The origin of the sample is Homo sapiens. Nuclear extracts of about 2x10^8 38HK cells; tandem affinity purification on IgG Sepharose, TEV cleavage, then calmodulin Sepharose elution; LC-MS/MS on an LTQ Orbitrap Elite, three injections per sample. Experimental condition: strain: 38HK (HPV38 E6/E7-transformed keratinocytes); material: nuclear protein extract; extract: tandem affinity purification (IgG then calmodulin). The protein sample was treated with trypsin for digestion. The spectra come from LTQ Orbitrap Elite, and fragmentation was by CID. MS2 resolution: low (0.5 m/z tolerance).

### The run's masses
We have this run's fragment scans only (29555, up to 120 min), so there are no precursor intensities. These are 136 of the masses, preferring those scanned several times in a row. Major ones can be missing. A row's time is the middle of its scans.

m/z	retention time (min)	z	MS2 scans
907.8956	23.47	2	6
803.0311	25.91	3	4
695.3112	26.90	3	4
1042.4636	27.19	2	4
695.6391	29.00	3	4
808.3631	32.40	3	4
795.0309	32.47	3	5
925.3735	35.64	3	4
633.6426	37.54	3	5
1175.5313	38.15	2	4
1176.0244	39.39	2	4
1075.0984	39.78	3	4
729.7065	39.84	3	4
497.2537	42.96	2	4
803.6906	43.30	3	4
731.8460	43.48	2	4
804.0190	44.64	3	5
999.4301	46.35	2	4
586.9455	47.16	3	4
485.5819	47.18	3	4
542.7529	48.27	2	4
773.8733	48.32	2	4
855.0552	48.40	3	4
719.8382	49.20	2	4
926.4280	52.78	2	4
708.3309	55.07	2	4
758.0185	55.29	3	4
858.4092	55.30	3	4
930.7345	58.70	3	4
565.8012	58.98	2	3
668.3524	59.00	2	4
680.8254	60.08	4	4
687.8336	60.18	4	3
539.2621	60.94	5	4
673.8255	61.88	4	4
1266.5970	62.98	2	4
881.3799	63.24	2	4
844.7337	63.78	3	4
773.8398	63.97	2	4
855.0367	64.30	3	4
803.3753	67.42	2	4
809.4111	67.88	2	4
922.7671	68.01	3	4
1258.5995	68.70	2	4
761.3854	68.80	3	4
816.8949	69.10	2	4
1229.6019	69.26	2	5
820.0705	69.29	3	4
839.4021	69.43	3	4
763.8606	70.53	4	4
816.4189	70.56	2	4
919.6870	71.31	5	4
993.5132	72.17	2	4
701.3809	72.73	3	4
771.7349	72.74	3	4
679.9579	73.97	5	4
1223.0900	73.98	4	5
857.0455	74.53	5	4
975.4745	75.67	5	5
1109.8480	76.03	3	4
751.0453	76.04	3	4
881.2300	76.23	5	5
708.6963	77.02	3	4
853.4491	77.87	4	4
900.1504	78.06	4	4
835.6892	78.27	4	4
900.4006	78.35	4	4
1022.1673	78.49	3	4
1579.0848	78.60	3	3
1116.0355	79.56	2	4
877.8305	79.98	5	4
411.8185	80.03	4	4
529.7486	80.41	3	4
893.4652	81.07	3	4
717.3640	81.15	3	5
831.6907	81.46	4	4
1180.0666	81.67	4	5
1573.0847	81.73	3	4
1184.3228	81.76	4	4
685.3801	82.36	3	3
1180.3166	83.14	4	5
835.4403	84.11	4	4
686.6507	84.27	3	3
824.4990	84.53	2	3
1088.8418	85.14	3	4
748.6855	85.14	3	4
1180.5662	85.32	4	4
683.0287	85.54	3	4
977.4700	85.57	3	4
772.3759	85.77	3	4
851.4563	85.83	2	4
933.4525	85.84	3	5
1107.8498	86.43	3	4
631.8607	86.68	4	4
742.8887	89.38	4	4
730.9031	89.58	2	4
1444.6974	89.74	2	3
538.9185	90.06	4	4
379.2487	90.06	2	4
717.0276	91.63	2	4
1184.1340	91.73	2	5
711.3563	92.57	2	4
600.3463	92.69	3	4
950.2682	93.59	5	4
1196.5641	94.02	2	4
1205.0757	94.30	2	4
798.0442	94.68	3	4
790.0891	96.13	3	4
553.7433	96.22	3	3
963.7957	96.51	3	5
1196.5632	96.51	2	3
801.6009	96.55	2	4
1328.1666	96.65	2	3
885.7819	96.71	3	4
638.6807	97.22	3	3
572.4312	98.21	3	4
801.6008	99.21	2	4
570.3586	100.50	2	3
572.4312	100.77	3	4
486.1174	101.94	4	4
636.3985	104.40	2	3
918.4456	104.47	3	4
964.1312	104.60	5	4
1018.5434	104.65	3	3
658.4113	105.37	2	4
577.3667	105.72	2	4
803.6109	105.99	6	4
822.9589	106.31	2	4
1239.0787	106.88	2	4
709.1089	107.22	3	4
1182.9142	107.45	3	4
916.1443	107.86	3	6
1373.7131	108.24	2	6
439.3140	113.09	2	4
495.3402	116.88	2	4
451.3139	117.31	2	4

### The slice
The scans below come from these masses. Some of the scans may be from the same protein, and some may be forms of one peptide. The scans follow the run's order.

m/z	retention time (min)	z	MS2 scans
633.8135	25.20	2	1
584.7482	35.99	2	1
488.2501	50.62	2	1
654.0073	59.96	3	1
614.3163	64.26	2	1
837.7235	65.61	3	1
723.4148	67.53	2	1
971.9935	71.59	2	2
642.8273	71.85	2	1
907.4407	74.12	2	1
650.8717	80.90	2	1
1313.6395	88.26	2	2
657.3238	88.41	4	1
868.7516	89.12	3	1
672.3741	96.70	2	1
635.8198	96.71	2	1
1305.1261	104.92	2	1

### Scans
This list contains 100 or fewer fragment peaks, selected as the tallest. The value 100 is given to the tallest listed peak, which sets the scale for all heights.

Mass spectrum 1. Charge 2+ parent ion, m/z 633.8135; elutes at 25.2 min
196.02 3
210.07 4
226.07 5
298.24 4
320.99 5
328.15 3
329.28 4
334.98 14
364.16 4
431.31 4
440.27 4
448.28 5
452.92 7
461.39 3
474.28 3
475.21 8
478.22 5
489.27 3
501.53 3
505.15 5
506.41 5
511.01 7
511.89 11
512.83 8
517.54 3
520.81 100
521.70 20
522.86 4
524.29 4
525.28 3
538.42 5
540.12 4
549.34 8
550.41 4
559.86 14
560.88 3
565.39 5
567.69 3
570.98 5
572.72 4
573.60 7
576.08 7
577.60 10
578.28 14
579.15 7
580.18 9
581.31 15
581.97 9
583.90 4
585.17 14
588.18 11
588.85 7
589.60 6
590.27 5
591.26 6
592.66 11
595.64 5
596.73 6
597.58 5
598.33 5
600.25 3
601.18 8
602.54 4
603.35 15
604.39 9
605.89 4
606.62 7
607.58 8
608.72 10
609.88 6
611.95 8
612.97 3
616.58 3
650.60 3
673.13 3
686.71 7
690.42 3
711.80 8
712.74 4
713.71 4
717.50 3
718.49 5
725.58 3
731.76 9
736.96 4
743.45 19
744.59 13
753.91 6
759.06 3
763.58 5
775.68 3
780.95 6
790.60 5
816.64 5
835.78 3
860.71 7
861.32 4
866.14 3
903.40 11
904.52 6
Fragment annotation: 334.98 = y2 or y5-18^2, 364.16 = b3, 448.28 = y3, 520.81 = y8^2, 524.29 = b4, 549.34 = y4, 577.60 = y9^2, 581.31 = b5, 718.49 = b6, 743.45 = y6, 903.40 = y7
Possible identities: {"LLHC[Carbamidomethyl]GHTIC[Carbamidomethyl]R": 0.99}
Protein: E3 ubiquitin-protein ligase TRIM32 (TRIM32, Q13049)

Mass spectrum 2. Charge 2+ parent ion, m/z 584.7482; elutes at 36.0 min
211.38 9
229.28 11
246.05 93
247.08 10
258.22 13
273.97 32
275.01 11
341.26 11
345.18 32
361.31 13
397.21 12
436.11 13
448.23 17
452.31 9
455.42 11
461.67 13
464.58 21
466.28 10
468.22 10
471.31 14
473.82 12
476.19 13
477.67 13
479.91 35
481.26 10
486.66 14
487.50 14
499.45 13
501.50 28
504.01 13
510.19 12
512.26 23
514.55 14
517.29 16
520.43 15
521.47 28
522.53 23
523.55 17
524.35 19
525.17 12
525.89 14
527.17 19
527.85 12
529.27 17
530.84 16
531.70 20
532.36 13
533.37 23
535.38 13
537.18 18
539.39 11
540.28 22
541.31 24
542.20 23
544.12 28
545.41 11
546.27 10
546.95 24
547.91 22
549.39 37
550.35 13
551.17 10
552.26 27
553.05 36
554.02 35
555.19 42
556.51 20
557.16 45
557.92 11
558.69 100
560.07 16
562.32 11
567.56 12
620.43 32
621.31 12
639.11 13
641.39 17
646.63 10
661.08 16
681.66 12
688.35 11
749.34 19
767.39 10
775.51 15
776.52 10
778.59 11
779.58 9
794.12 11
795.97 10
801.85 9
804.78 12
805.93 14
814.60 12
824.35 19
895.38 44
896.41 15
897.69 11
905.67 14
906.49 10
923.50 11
Fragment annotation: 246.05 = y2 or a2, 273.97 = b2, 345.18 = b3, 361.31 = y3, 549.39 = b5, 550.35 = b5 iso1, 620.43 = y5, 621.31 = y5 iso1, 767.39 = y6, 824.35 = y7, 895.38 = y8, 896.41 = y8 iso1
Possible identities: {"C[Carbamidomethyl]IAGM[Oxidation]C[Carbamidomethyl]VDAR": 0.99}
Protein: E3 ubiquitin-protein ligase TRIM32 (TRIM32, Q13049)

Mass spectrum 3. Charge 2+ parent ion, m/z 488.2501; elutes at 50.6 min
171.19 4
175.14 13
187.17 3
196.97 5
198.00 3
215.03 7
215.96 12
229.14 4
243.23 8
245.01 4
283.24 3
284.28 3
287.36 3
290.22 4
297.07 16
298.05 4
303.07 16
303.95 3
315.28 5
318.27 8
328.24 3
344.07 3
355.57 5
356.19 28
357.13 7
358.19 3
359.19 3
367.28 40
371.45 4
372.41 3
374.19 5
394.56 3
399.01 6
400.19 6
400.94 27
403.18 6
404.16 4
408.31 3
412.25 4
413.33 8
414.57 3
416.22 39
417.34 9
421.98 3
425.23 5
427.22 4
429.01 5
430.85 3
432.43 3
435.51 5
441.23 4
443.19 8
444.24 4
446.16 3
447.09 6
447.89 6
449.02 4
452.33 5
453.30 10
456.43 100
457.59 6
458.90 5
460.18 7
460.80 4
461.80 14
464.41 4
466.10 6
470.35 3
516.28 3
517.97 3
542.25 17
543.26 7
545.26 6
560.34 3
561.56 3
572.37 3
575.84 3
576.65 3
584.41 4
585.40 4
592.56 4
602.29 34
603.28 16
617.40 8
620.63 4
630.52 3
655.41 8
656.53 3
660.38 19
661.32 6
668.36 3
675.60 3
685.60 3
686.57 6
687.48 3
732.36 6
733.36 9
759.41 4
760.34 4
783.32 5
Fragment annotation: 175.14 = y1, 303.07 = y2, 356.19 = b3-18, 357.13 = b3-18 iso1, 367.28 = y6^2, 374.19 = b3, 416.22 = y3, 417.34 = y3 iso1, 542.25 = b5-18, 543.26 = b5-18 iso1, 545.26 = y4, 602.29 = y5, 603.28 = y5 iso1, 733.36 = y6, 783.32 = b7-18
Possible identities: {"ELMGELQR": 0.99}
Protein: E3 ubiquitin-protein ligase TRIM32 (TRIM32, Q13049)

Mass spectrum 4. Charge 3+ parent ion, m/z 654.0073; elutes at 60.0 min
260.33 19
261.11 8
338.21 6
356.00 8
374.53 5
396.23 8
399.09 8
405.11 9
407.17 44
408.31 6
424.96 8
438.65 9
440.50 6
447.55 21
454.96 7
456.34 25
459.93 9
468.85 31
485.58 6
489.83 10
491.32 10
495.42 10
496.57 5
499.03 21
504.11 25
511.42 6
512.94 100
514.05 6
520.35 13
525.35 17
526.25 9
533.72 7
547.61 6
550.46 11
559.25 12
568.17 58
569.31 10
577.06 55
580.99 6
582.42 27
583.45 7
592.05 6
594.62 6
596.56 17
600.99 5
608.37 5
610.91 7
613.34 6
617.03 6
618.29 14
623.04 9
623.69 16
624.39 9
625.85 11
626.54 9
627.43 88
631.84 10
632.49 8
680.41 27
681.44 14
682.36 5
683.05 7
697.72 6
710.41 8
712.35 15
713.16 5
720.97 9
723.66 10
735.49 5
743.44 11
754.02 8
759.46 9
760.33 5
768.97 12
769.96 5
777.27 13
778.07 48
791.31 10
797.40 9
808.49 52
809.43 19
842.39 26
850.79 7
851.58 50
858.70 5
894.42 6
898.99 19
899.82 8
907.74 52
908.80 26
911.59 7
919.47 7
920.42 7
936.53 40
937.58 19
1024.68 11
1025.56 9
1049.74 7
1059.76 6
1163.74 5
Fragment annotation: 260.33 = y2, 356.00 = b7^2, 399.09 = b8^2, 407.17 = y3, 408.31 = y3 iso1, 456.34 = b9^2, 468.85 = y7^2, 512.94 = b10^2, 520.35 = y4, 525.35 = y8^2, 568.17 = b5, 569.31 = b5 iso1, 577.06 = b11^2, 582.42 = y9^2, 625.85 = y10^2, 680.41 = y5, 681.44 = y5 iso1, 710.41 = b7, 720.97 = b13^2, 777.27 = b14^2, 797.40 = b8, 808.49 = y6, 809.43 = y6 iso1, 907.74 = b16^2, 911.59 = b9, 919.47 = y7-17, 936.53 = y7, 937.58 = y7 iso1, 1024.68 = b10, 1025.56 = b10 iso1, 1049.74 = y8, 1163.74 = y9
Possible identities: {"QRGPEAASNIQQC[Carbamidomethyl]LFLK": 0.99}
Protein: E3 ubiquitin-protein ligase TRIM32 (TRIM32, Q13049)

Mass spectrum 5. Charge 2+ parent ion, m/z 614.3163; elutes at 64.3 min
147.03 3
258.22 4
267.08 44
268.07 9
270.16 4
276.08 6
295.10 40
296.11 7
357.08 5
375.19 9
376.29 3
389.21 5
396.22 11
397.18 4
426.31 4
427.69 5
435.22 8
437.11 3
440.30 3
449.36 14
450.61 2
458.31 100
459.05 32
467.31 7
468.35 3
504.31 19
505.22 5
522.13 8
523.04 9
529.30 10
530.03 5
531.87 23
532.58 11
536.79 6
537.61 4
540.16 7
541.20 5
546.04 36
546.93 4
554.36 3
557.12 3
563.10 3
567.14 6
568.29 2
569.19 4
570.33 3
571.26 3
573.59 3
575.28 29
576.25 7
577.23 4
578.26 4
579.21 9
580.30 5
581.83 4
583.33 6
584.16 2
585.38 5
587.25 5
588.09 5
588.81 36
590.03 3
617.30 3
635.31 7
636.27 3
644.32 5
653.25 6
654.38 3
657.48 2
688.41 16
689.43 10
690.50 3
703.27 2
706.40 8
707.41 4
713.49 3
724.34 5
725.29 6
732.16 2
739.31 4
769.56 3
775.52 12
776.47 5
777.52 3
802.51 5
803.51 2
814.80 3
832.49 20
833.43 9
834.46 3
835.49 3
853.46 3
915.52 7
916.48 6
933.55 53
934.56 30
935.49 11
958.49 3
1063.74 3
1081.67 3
Fragment annotation: 258.22 = y2-18, 267.08 = a2, 295.10 = b2, 375.19 = y3, 396.22 = b3, 397.18 = b3 iso1, 435.22 = b4-18, 458.31 = y9-18^2, 504.31 = y4, 505.22 = y4 iso1, 531.87 = y10-18^2, 575.28 = y5, 576.25 = y5 iso1, 635.31 = b6-18, 636.27 = b6-18 iso1, 688.41 = y6, 706.40 = b7-18, 707.41 = b7-18 iso1, 724.34 = b7, 775.52 = y7, 776.47 = y7 iso1, 832.49 = y8, 833.43 = y8 iso1, 853.46 = b8, 915.52 = y9-18, 933.55 = y9, 934.56 = y9 iso1, 1081.67 = b10
Possible identities: {"FFTGSLAEVEK": 0.99}
Protein: E3 ubiquitin-protein ligase TRIM32 (TRIM32, Q13049)

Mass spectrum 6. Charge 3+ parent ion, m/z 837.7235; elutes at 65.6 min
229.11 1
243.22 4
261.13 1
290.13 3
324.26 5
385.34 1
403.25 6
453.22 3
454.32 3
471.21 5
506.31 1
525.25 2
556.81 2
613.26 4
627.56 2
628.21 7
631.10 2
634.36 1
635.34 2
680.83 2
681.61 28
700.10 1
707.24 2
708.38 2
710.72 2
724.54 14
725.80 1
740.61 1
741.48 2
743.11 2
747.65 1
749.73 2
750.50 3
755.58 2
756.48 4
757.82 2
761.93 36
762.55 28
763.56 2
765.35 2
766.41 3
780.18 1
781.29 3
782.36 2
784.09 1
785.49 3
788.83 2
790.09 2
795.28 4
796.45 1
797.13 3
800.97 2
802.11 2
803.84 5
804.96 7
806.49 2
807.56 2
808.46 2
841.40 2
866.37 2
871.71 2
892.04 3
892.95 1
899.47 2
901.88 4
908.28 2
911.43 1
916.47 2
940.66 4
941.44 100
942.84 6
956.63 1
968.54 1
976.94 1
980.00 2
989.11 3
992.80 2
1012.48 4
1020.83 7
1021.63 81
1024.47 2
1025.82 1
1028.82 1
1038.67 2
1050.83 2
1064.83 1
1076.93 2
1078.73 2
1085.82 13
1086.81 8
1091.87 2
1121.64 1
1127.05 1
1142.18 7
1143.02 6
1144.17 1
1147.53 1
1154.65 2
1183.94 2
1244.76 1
Fragment annotation: 324.26 = b3-18, 453.22 = b4-18, 471.21 = b4, 613.26 = b5-18, 761.93 = y18^3, 941.44 = y15^2, 1085.82 = y17^2, 1142.18 = y18^2
Possible identities: {"EVLEC[Carbamidomethyl]PIC[Carbamidomethyl]M[Oxidation]ESFTEEQLRPK": 0.90}
Protein: E3 ubiquitin-protein ligase TRIM32 (TRIM32, Q13049)

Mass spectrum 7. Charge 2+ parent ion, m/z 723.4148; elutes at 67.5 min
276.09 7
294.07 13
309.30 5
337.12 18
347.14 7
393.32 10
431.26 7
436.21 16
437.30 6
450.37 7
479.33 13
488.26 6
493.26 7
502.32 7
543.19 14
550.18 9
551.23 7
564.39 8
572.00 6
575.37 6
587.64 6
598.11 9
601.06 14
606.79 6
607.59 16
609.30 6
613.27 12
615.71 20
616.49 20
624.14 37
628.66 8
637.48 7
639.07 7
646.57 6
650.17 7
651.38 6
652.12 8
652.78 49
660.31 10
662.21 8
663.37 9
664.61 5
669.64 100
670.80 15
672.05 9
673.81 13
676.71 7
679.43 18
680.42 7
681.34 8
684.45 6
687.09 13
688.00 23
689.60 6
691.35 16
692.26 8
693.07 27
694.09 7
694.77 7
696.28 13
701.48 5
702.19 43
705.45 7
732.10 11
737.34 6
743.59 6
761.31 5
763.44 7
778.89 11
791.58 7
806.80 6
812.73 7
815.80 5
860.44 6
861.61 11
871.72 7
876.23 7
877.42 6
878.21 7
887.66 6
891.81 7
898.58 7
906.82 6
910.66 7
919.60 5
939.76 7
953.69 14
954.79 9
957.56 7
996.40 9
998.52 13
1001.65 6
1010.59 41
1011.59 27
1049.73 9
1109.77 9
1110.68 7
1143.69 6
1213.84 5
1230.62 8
Fragment annotation: 337.12 = b3, 436.21 = b4, 437.30 = b4 iso1, 493.26 = b5, 502.32 = y5, 601.06 = b12^2, 624.14 = y12^2, 652.78 = y13^2, 953.69 = y9, 954.79 = y9 iso1, 1001.65 = b10, 1010.59 = y10, 1011.59 = y10 iso1, 1109.77 = y11, 1110.68 = y11 iso1
Possible identities: {"[Carbamyl]-VGHVGPLQIGQAVK": 0.65}
Protein: E3 ubiquitin-protein ligase TRIM32 (TRIM32, Q13049), if the peptide is right

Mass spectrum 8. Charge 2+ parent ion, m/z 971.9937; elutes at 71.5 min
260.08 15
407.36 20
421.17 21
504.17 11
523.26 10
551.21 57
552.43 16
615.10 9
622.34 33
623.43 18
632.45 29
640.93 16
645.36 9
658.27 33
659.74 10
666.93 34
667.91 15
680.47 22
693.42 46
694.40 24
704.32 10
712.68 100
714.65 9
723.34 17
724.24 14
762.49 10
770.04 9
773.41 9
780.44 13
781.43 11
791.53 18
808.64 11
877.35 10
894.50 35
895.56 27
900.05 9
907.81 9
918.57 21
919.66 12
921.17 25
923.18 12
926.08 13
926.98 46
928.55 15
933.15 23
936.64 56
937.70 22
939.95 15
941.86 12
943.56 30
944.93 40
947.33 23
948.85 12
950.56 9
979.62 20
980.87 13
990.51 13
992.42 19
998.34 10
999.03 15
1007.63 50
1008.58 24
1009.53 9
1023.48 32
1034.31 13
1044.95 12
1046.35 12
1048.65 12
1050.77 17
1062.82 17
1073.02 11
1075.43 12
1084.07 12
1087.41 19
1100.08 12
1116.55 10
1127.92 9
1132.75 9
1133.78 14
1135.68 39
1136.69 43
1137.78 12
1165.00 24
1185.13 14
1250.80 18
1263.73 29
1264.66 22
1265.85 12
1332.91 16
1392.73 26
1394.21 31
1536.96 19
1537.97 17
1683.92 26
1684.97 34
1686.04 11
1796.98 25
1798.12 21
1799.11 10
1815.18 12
Relative to scan 4, the neutral mass is about 17.03 Da lighter. Recurring here: that scan's y3, y5, y6 and y7. Moved by the same mass: that scan's b5 to 551.21, b7 to 693.42, b8 to 780.44, b9 to 894.50, b10 to 1007.63.
Fragment annotation: 407.36 = y3, 523.26 = a5, 551.21 = b5, 622.34 = b6, 623.43 = b6 iso1, 680.47 = y5, 693.42 = b7, 694.40 = b7 iso1, 712.68 = b13^2, 762.49 = b8-18, 780.44 = b8, 791.53 = y6-17, 808.64 = y6, 894.50 = b9, 918.57 = y7-18, 919.66 = y7-18 iso1, 936.64 = y7, 937.70 = y7 iso1, 979.62 = a10, 990.51 = b10-17, 1007.63 = b10, 1008.58 = b10 iso1, 1135.68 = b11, 1250.80 = y10, 1263.73 = b12, 1264.66 = b12 iso1, 1392.73 = y12, 1536.96 = b14, 1537.97 = b14 iso1, 1683.92 = b15, 1684.97 = b15 iso1, 1796.98 = b16, 1798.12 = b16 iso1
Possible identities: {"[Gln->pyro-Glu]-QRGPEAASNIQQC[Carbamidomethyl]LFLK": 0.99}
Protein: E3 ubiquitin-protein ligase TRIM32 (TRIM32, Q13049)

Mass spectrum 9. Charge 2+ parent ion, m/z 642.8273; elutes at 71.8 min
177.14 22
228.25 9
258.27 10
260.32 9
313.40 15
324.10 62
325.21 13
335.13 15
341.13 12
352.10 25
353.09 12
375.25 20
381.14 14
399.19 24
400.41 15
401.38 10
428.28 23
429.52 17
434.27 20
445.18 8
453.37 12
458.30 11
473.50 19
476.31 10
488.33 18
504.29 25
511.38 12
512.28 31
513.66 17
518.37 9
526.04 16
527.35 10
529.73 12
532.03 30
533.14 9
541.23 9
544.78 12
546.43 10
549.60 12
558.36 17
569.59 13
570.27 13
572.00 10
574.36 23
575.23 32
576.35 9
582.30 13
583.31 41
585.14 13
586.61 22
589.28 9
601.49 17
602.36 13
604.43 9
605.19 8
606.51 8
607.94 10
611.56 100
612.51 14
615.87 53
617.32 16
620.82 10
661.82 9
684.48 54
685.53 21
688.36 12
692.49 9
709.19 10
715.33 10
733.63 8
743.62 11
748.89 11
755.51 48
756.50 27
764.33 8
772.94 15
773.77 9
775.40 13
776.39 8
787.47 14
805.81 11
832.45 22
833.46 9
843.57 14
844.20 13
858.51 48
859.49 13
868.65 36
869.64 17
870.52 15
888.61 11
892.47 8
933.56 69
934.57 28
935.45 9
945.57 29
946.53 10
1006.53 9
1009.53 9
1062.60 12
Against scan 5, this peptide measures about 57.02 Da heavier. The peaks in common include that scan's y3, y4, y5, y6, y7, y8 and y9. Shifted by that mass: scan 5's b2 to 352.10, b3 to 453.37.
Fragment annotation: 177.14 = a1, 324.10 = a2, 352.10 = b2, 375.25 = y3, 453.37 = b3, 504.29 = y4, 575.23 = y5, 576.35 = y5 iso1, 688.36 = y6, 764.33 = b7-17, 775.40 = y7, 776.39 = y7 iso1, 832.45 = y8, 833.46 = y8 iso1, 892.47 = b8-18, 933.56 = y9, 934.57 = y9 iso1, 1009.53 = b9, 1062.60 = y10-18
Possible identities: {"[Carbamidomethyl]-FFTGSLAEVEK": 0.60}
Protein: E3 ubiquitin-protein ligase TRIM32 (TRIM32, Q13049), if the peptide is right

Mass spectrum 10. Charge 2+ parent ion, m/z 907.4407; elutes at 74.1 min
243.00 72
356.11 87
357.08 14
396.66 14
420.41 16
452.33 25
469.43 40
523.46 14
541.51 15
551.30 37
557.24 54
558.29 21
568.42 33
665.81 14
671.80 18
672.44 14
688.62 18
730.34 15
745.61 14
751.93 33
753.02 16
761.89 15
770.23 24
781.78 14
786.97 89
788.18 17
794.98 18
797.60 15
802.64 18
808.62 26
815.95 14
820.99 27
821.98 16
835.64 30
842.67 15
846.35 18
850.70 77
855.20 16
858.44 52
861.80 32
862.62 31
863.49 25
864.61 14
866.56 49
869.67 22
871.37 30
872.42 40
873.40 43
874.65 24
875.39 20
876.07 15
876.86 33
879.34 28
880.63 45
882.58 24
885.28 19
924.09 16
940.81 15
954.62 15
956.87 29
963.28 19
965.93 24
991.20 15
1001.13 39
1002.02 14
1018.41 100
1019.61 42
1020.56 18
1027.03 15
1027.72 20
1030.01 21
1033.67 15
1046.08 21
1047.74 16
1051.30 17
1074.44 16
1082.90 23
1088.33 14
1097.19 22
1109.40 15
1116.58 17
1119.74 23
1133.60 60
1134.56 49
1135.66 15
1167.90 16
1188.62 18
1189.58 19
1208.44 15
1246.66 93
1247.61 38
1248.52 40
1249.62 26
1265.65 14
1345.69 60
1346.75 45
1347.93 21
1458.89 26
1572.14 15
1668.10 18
Fragment annotation: 243.00 = b2, 356.11 = b3, 357.08 = b3 iso1, 420.41 = y3, 452.33 = b4-17, 469.43 = b4, 551.30 = b5-17, 557.24 = y4, 558.29 = y4 iso1, 568.42 = b5, 672.44 = y5, 850.70 = y13^2, 858.44 = y6, 1018.41 = y7, 1133.60 = y8, 1134.56 = y8 iso1, 1246.66 = y9, 1247.61 = y9 iso1, 1345.69 = y10, 1346.75 = y10 iso1, 1458.89 = y11
Possible identities: {"[Carbamidomethyl]-GQLLVLDC[Carbamidomethyl]WDHC[Carbamidomethyl]IK": 0.70}
Protein: E3 ubiquitin-protein ligase TRIM32 (TRIM32, Q13049), if the peptide is right

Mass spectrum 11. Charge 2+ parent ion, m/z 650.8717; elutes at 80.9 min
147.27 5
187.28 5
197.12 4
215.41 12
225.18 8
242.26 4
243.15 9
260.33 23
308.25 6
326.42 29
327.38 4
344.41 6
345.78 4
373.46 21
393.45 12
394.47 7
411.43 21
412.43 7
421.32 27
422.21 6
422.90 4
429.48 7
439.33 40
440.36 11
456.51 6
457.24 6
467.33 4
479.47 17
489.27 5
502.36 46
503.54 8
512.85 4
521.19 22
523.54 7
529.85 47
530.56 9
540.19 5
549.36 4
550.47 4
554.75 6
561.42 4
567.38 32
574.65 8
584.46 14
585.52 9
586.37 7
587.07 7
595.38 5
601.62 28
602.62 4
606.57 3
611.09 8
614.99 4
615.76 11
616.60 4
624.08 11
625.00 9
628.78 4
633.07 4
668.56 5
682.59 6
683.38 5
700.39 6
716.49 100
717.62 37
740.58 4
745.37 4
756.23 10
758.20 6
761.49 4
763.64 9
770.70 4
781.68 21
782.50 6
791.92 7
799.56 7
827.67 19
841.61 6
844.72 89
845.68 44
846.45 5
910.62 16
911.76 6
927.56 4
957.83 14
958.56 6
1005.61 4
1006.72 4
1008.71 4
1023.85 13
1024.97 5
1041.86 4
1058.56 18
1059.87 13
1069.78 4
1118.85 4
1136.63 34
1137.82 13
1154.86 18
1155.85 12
Fragment annotation: 147.27 = y1, 215.41 = a2, 225.18 = b2-18, 243.15 = b2, 260.33 = y2, 326.42 = b3-18, 344.41 = b3, 373.46 = y3, 429.48 = a4, 439.33 = b4-18, 440.36 = b4-18 iso1, 479.47 = y8^2, 502.36 = y4, 503.54 = y4 iso1, 521.19 = y9-18^2, 529.85 = y9^2, 567.38 = b5-18, 584.46 = y5-17, 601.62 = y5, 602.62 = y5 iso1, 682.59 = b6-18, 700.39 = b6, 716.49 = y6, 717.62 = y6 iso1, 781.68 = b7-18, 799.56 = b7, 827.67 = y7-17, 844.72 = y7, 845.68 = y7 iso1, 910.62 = b8-18, 911.76 = b8-18 iso1, 957.83 = y8, 1023.85 = b9-18, 1024.97 = b9-18 iso1, 1058.56 = y9, 1154.86 = b10, 1155.85 = b10 iso1
Possible identities: {"ELTLQDVELLK": 0.99}
Protein: E3 ubiquitin-protein ligase TRIM32 (TRIM32, Q13049)

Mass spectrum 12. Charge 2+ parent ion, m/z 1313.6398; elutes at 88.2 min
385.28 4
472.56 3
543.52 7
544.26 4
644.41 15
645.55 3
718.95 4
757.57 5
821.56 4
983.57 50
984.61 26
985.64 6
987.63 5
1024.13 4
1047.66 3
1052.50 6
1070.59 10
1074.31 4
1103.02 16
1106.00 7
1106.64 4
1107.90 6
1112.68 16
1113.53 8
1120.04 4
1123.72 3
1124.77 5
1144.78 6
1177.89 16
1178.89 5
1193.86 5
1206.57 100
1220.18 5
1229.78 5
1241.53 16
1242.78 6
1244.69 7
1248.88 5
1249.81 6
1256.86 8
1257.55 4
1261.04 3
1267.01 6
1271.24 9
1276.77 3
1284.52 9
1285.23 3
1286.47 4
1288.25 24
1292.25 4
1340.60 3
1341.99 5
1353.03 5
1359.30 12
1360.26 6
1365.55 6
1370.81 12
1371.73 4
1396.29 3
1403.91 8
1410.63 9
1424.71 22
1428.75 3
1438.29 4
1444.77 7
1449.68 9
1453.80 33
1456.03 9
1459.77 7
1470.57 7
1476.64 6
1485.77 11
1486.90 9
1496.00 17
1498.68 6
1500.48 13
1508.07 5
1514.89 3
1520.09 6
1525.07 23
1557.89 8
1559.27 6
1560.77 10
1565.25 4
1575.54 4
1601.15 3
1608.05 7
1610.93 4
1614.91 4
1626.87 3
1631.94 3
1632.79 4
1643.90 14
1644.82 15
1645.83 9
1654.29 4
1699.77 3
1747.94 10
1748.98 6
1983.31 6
Fragment annotation: 385.28 = y3, 543.52 = y5, 644.41 = y6, 645.55 = y6 iso1, 757.57 = y7, 983.57 = y9, 984.61 = y9 iso1, 1052.50 = b10-18, 1070.59 = b10, 1112.68 = y10, 1113.53 = y10 iso1, 1123.72 = b11-18, 1249.81 = y23^2, 1370.81 = y12, 1371.73 = y12 iso1, 1485.77 = y13, 1486.90 = y13 iso1, 1514.89 = b14, 1643.90 = b15, 1644.82 = b15 iso1
Possible identities: {"QADVALLEETADEEEPELTASLPR": 0.99}
Protein: E3 ubiquitin-protein ligase TRIM32 (TRIM32, Q13049)

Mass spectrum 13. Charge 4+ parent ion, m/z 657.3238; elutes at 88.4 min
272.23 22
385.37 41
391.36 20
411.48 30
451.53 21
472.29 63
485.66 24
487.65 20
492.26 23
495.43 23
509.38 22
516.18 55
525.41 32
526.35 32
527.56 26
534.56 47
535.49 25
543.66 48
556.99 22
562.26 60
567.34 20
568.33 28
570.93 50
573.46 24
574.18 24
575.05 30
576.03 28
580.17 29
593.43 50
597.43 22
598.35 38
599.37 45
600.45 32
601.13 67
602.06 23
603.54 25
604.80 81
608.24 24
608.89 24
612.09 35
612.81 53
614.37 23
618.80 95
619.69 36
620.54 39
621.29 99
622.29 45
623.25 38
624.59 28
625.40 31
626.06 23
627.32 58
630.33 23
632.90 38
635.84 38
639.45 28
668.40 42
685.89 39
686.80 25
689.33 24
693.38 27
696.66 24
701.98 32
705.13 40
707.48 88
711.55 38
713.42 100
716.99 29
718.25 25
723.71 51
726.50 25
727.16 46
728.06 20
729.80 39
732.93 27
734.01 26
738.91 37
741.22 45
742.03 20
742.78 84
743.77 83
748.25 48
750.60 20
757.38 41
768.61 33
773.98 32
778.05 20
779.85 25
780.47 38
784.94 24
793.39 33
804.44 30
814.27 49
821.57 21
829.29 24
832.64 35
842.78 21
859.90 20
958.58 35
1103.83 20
Fragment annotation: 272.23 = y2, 385.37 = y3, 472.29 = y4, 556.99 = y10^2, 598.35 = b6, 685.89 = y12^2, 693.38 = b13^2 or b7-18, 757.38 = y7, 829.29 = y15^2, 958.58 = y17^2
Possible identities: {"QADVALLEETADEEEPELTASLPR": 0.99}
Protein: E3 ubiquitin-protein ligase TRIM32 (TRIM32, Q13049)

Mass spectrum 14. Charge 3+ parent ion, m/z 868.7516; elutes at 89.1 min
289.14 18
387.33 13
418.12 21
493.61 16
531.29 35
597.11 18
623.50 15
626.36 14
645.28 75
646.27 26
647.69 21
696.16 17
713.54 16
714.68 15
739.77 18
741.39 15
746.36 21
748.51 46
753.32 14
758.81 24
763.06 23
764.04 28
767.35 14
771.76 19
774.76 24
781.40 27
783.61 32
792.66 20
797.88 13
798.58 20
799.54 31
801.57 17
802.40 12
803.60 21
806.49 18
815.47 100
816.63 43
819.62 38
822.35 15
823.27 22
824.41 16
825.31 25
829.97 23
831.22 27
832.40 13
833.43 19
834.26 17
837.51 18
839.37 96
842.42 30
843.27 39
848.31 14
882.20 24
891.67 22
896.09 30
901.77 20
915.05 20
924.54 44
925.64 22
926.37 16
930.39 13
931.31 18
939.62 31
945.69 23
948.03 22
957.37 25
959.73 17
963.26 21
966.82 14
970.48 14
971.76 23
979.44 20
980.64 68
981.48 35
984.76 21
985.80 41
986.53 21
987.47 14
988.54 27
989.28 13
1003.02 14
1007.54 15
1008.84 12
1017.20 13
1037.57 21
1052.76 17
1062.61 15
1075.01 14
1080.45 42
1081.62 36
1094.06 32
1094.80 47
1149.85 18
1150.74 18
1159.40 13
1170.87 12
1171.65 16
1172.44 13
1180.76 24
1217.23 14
Fragment annotation: 289.14 = y2, 418.12 = y3, 531.29 = y4, 645.28 = y5, 646.27 = y5 iso1, 741.39 = y6-17, 746.36 = b13^2, 763.06 = y13^2, 815.47 = y7, 816.63 = y7 iso1, 823.27 = b7, 891.67 = y16^2, 980.64 = b18^2, 1037.57 = b19^2, 1080.45 = b10, 1081.62 = b10 iso1, 1094.06 = b20^2
Possible identities: {"FVTC[Carbamidomethyl]DAEGTVYFTQGLGLNLENR": 0.99}
Protein: E3 ubiquitin-protein ligase TRIM32 (TRIM32, Q13049)

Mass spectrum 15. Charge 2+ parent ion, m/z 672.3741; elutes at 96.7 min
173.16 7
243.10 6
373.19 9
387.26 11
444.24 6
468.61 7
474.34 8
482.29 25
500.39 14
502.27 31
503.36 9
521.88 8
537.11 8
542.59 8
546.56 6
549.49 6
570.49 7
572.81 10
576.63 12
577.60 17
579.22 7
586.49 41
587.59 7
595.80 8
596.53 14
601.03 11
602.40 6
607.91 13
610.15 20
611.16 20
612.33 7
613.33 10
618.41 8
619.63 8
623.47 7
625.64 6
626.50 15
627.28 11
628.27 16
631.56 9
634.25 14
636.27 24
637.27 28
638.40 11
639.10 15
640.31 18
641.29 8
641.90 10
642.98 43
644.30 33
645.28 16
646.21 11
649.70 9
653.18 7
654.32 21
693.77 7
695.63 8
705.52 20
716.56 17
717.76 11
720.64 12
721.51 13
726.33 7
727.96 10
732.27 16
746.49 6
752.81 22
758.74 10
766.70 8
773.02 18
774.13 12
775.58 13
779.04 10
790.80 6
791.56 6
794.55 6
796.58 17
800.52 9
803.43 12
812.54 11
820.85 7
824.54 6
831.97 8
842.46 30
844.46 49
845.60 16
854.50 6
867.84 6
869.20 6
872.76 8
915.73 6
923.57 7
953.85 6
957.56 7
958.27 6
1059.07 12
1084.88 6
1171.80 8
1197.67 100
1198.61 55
Compared with scan 11, this peptide measures about 43.00 Da heavier. The peaks in common include scan 11's y3, y4, y6, y7 and y8. Moved by the same mass: scan 11's b3 to 387.26, b7 to 842.46, b10 to 1197.67.
Fragment annotation: 173.16 = b1, 243.10 = y2-17, 373.19 = y3, 387.26 = b3, 482.29 = b4-18, 500.39 = b4, 502.27 = y4, 503.36 = y4 iso1, 586.49 = y10^2, 628.27 = b5, 716.56 = y6, 726.33 = b6-17, 824.54 = b7-18, 842.46 = b7, 844.46 = y7, 845.60 = y7 iso1, 957.56 = y8, 1171.80 = y10, 1197.67 = b10, 1198.61 = b10 iso1
Possible identities: {"[Carbamyl]-ELTLQDVELLK": 0.85}
Protein: E3 ubiquitin-protein ligase TRIM32 (TRIM32, Q13049)

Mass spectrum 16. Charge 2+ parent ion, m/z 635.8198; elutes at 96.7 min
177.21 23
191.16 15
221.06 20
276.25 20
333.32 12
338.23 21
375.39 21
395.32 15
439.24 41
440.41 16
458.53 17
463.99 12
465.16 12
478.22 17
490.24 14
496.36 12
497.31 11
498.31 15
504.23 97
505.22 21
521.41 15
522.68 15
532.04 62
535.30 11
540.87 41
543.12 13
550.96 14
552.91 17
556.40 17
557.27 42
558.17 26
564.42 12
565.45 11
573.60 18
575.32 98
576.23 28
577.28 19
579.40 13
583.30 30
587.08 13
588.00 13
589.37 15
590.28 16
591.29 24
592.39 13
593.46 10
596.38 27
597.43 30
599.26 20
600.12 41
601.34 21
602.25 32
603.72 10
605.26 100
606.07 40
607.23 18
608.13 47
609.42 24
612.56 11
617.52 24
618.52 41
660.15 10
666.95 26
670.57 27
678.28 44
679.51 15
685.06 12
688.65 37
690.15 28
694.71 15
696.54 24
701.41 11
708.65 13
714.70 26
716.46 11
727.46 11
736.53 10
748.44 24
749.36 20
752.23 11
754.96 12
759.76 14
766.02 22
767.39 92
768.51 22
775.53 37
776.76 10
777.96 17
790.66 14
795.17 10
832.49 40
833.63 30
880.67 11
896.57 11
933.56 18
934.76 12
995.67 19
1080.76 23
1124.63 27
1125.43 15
Relative to scan 5, the neutral mass is about 43.01 Da heavier. The peaks in common include scan 5's y3, y4, y5, y7, y8 and y9. Shifted by that mass: scan 5's b2 to 338.23, b3 to 439.24, b7 to 767.39, b10 to 1124.63.
Fragment annotation: 191.16 = b1, 276.25 = y2, 338.23 = b2, 375.39 = y3, 439.24 = b3, 440.41 = b3 iso1, 478.22 = b4-18, 496.36 = b4, 504.23 = y4, 505.22 = y4 iso1, 540.87 = y10^2, 575.32 = y5, 576.23 = y5 iso1, 583.30 = b5, 767.39 = b7, 768.51 = b7 iso1, 775.53 = y7, 832.49 = y8, 933.56 = y9, 934.76 = y9 iso1, 1124.63 = b10, 1125.43 = b10 iso1
Possible identities: {"[Carbamyl]-FFTGSLAEVEK": 0.90}
Protein: E3 ubiquitin-protein ligase TRIM32 (TRIM32, Q13049)

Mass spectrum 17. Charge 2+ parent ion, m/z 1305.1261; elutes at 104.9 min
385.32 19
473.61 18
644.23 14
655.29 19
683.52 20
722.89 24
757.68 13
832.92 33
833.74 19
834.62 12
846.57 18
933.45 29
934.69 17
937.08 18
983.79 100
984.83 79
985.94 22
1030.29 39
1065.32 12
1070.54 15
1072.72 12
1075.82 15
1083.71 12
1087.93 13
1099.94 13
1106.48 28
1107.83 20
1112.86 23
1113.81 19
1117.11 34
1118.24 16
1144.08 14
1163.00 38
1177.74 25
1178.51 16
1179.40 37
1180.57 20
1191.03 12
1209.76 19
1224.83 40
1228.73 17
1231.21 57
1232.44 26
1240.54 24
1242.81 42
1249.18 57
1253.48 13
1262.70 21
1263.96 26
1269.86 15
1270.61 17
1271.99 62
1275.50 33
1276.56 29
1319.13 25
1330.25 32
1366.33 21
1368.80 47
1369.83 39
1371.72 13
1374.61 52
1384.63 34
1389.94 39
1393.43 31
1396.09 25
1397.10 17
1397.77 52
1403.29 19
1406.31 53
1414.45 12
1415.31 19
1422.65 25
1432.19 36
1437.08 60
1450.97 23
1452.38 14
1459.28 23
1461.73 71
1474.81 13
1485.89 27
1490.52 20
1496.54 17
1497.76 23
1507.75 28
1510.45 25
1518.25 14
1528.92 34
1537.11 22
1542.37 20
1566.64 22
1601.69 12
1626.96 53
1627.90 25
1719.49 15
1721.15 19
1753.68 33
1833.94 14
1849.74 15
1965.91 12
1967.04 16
Against scan 12, this peptide measures about 17.03 Da lighter. The peaks in common include scan 12's y3, y7, y9, y10 and y13. Moved by the same mass: that scan's b14 to 1497.76, b15 to 1626.96.
Fragment annotation: 385.32 = y3, 757.68 = y7, 983.79 = y9, 984.83 = y9 iso1, 1112.86 = y10, 1113.81 = y10 iso1, 1368.80 = b13, 1369.83 = b13 iso1, 1485.89 = y13, 1497.76 = b14, 1626.96 = b15, 1627.90 = b15 iso1, 1965.91 = b18, 1967.04 = b18 iso1
Possible identities: {"[Gln->pyro-Glu]-QADVALLEETADEEEPELTASLPR": 0.90}
Protein: E3 ubiquitin-protein ligase TRIM32 (TRIM32, Q13049)

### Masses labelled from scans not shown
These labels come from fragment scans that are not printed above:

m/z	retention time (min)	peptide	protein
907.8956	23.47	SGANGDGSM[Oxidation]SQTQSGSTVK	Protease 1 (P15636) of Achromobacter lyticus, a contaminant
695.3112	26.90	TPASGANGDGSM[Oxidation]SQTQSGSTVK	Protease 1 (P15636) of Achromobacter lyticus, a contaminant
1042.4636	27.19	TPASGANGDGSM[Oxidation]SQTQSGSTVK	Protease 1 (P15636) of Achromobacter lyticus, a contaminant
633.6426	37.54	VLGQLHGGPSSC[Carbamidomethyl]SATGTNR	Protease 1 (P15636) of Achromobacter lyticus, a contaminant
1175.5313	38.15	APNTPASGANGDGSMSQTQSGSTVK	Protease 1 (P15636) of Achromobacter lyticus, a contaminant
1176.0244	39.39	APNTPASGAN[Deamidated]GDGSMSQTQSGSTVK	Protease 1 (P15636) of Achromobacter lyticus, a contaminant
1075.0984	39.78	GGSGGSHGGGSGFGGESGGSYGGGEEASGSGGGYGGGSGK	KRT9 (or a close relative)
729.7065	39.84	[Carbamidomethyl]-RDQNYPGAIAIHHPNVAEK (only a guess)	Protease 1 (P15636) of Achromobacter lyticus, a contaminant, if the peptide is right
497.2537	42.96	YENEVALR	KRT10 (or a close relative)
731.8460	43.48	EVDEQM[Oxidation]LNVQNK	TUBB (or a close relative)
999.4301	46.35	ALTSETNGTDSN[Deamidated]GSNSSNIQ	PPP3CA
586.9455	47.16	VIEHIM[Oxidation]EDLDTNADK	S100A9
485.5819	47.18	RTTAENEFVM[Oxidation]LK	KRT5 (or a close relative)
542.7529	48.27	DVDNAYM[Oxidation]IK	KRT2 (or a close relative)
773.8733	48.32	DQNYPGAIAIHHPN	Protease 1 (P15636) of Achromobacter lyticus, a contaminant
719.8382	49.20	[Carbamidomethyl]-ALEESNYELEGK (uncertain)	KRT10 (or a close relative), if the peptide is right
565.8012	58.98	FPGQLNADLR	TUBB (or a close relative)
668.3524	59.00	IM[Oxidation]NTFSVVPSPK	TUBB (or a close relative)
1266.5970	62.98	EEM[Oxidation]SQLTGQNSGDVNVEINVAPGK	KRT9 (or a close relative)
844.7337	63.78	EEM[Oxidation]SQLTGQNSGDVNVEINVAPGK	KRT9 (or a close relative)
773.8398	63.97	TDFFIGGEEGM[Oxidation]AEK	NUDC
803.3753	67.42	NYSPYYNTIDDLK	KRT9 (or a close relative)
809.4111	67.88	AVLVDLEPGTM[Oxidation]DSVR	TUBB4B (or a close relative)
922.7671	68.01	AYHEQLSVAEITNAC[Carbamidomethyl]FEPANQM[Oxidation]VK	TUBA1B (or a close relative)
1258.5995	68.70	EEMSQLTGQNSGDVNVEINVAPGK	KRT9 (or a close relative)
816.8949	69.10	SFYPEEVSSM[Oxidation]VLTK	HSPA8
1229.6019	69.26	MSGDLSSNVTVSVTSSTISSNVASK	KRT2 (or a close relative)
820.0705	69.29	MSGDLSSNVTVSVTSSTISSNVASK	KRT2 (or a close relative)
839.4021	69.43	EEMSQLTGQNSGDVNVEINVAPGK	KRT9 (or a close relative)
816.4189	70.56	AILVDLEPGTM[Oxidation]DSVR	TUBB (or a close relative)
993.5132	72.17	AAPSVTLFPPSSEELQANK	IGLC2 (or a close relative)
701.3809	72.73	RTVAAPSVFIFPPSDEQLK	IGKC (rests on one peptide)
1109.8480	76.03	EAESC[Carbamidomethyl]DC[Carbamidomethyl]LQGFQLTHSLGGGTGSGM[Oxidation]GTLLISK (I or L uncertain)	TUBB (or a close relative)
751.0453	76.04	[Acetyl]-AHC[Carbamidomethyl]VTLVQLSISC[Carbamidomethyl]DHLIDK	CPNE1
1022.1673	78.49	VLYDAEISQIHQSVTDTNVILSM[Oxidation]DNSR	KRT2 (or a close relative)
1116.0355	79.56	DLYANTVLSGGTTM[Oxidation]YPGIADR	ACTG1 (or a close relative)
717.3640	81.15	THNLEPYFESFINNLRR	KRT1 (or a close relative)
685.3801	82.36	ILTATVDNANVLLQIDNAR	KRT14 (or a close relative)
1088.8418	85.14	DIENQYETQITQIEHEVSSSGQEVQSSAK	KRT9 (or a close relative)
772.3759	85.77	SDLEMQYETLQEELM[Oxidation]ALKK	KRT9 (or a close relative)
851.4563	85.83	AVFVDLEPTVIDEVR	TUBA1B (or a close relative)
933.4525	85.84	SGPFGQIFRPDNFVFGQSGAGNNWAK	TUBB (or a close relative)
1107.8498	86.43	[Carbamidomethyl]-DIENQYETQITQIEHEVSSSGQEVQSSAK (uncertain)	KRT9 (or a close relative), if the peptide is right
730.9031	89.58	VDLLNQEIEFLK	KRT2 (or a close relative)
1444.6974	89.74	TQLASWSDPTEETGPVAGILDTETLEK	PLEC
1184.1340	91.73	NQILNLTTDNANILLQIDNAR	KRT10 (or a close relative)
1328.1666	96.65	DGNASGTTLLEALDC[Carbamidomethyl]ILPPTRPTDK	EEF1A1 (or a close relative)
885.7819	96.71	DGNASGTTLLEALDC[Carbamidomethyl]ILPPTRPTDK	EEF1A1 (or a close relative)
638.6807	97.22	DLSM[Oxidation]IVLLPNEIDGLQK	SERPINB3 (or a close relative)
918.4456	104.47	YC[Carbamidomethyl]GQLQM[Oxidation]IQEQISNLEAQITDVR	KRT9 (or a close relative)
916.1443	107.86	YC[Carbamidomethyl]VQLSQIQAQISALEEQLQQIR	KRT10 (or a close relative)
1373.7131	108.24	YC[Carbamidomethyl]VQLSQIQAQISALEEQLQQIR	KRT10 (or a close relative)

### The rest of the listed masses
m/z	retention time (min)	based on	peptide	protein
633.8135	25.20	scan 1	LLHC[Carbamidomethyl]GHTIC[Carbamidomethyl]R	TRIM32
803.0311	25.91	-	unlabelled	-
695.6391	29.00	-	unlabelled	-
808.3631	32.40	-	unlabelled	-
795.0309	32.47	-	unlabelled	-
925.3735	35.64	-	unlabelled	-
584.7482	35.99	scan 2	C[Carbamidomethyl]IAGM[Oxidation]C[Carbamidomethyl]VDAR	TRIM32
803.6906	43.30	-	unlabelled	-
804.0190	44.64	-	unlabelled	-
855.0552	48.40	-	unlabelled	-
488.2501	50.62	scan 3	ELMGELQR	TRIM32
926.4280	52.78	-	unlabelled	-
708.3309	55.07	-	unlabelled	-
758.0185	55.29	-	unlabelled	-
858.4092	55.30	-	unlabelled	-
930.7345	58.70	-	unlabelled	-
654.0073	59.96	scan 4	QRGPEAASNIQQC[Carbamidomethyl]LFLK	TRIM32
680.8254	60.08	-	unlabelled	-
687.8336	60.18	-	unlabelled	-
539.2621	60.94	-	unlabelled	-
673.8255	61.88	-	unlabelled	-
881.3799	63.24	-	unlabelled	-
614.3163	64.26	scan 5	FFTGSLAEVEK	TRIM32
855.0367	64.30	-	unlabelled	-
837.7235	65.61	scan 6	EVLEC[Carbamidomethyl]PIC[Carbamidomethyl]M[Oxidation]ESFTEEQLRPK	TRIM32
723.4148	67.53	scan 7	[Carbamyl]-VGHVGPLQIGQAVK (uncertain)	TRIM32, if the peptide is right
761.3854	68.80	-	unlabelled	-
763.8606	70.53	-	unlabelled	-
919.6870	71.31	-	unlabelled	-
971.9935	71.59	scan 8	[Gln->pyro-Glu]-QRGPEAASNIQQC[Carbamidomethyl]LFLK	TRIM32
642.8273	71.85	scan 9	[Carbamidomethyl]-FFTGSLAEVEK (uncertain)	TRIM32, if the peptide is right
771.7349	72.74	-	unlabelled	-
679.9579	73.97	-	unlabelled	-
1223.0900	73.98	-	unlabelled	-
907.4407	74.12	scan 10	[Carbamidomethyl]-GQLLVLDC[Carbamidomethyl]WDHC[Carbamidomethyl]IK (uncertain)	TRIM32, if the peptide is right
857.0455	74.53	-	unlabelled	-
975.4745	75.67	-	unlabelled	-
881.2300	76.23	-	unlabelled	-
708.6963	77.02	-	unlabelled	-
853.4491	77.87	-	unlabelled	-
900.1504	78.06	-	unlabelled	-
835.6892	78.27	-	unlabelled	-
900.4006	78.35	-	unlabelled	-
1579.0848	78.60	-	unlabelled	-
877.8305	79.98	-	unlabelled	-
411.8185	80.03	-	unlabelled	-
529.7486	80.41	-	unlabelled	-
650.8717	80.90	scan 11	ELTLQDVELLK	TRIM32
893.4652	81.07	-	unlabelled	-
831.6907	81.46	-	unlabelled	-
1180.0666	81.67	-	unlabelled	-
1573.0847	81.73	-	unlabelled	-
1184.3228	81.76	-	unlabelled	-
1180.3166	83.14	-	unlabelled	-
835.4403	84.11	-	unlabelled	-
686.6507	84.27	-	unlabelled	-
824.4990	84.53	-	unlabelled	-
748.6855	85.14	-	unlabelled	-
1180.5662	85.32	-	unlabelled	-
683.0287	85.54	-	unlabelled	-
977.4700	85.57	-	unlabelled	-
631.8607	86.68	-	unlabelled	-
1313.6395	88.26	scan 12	QADVALLEETADEEEPELTASLPR	TRIM32
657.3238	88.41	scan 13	QADVALLEETADEEEPELTASLPR	TRIM32
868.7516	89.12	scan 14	FVTC[Carbamidomethyl]DAEGTVYFTQGLGLNLENR	TRIM32
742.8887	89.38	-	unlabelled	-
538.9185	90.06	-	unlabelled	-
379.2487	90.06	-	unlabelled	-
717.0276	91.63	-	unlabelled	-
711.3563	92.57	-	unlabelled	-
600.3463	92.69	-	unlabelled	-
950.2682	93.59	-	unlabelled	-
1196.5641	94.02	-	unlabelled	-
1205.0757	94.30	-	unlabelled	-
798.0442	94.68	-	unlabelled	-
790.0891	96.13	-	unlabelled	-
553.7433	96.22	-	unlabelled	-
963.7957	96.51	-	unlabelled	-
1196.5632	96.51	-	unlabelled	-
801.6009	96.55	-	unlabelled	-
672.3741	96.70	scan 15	[Carbamyl]-ELTLQDVELLK	TRIM32
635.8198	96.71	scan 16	[Carbamyl]-FFTGSLAEVEK	TRIM32
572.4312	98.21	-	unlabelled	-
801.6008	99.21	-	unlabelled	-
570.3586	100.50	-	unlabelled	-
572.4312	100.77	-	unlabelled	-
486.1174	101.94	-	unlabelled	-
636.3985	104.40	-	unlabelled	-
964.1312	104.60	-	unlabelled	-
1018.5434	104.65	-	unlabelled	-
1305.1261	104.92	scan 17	[Gln->pyro-Glu]-QADVALLEETADEEEPELTASLPR	TRIM32
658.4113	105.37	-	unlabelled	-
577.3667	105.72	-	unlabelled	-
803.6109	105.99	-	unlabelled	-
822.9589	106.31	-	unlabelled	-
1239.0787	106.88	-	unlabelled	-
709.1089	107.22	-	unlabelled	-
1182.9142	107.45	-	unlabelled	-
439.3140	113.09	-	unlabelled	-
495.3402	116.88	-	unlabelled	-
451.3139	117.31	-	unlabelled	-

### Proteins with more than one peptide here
- Scans 1, 2, 3, 4, 5, 6, 8, 11, 12, 13, 14, 15, 16 and 17: 9 peptides of E3 ubiquitin-protein ligase TRIM32 (TRIM32, Q13049). These scans cover residues 16-45, 158-165, 205-215, 248-282, 343-359, 518-540 and 577-586 of its 653 residues. Scans 7, 9 and 10 may belong here too.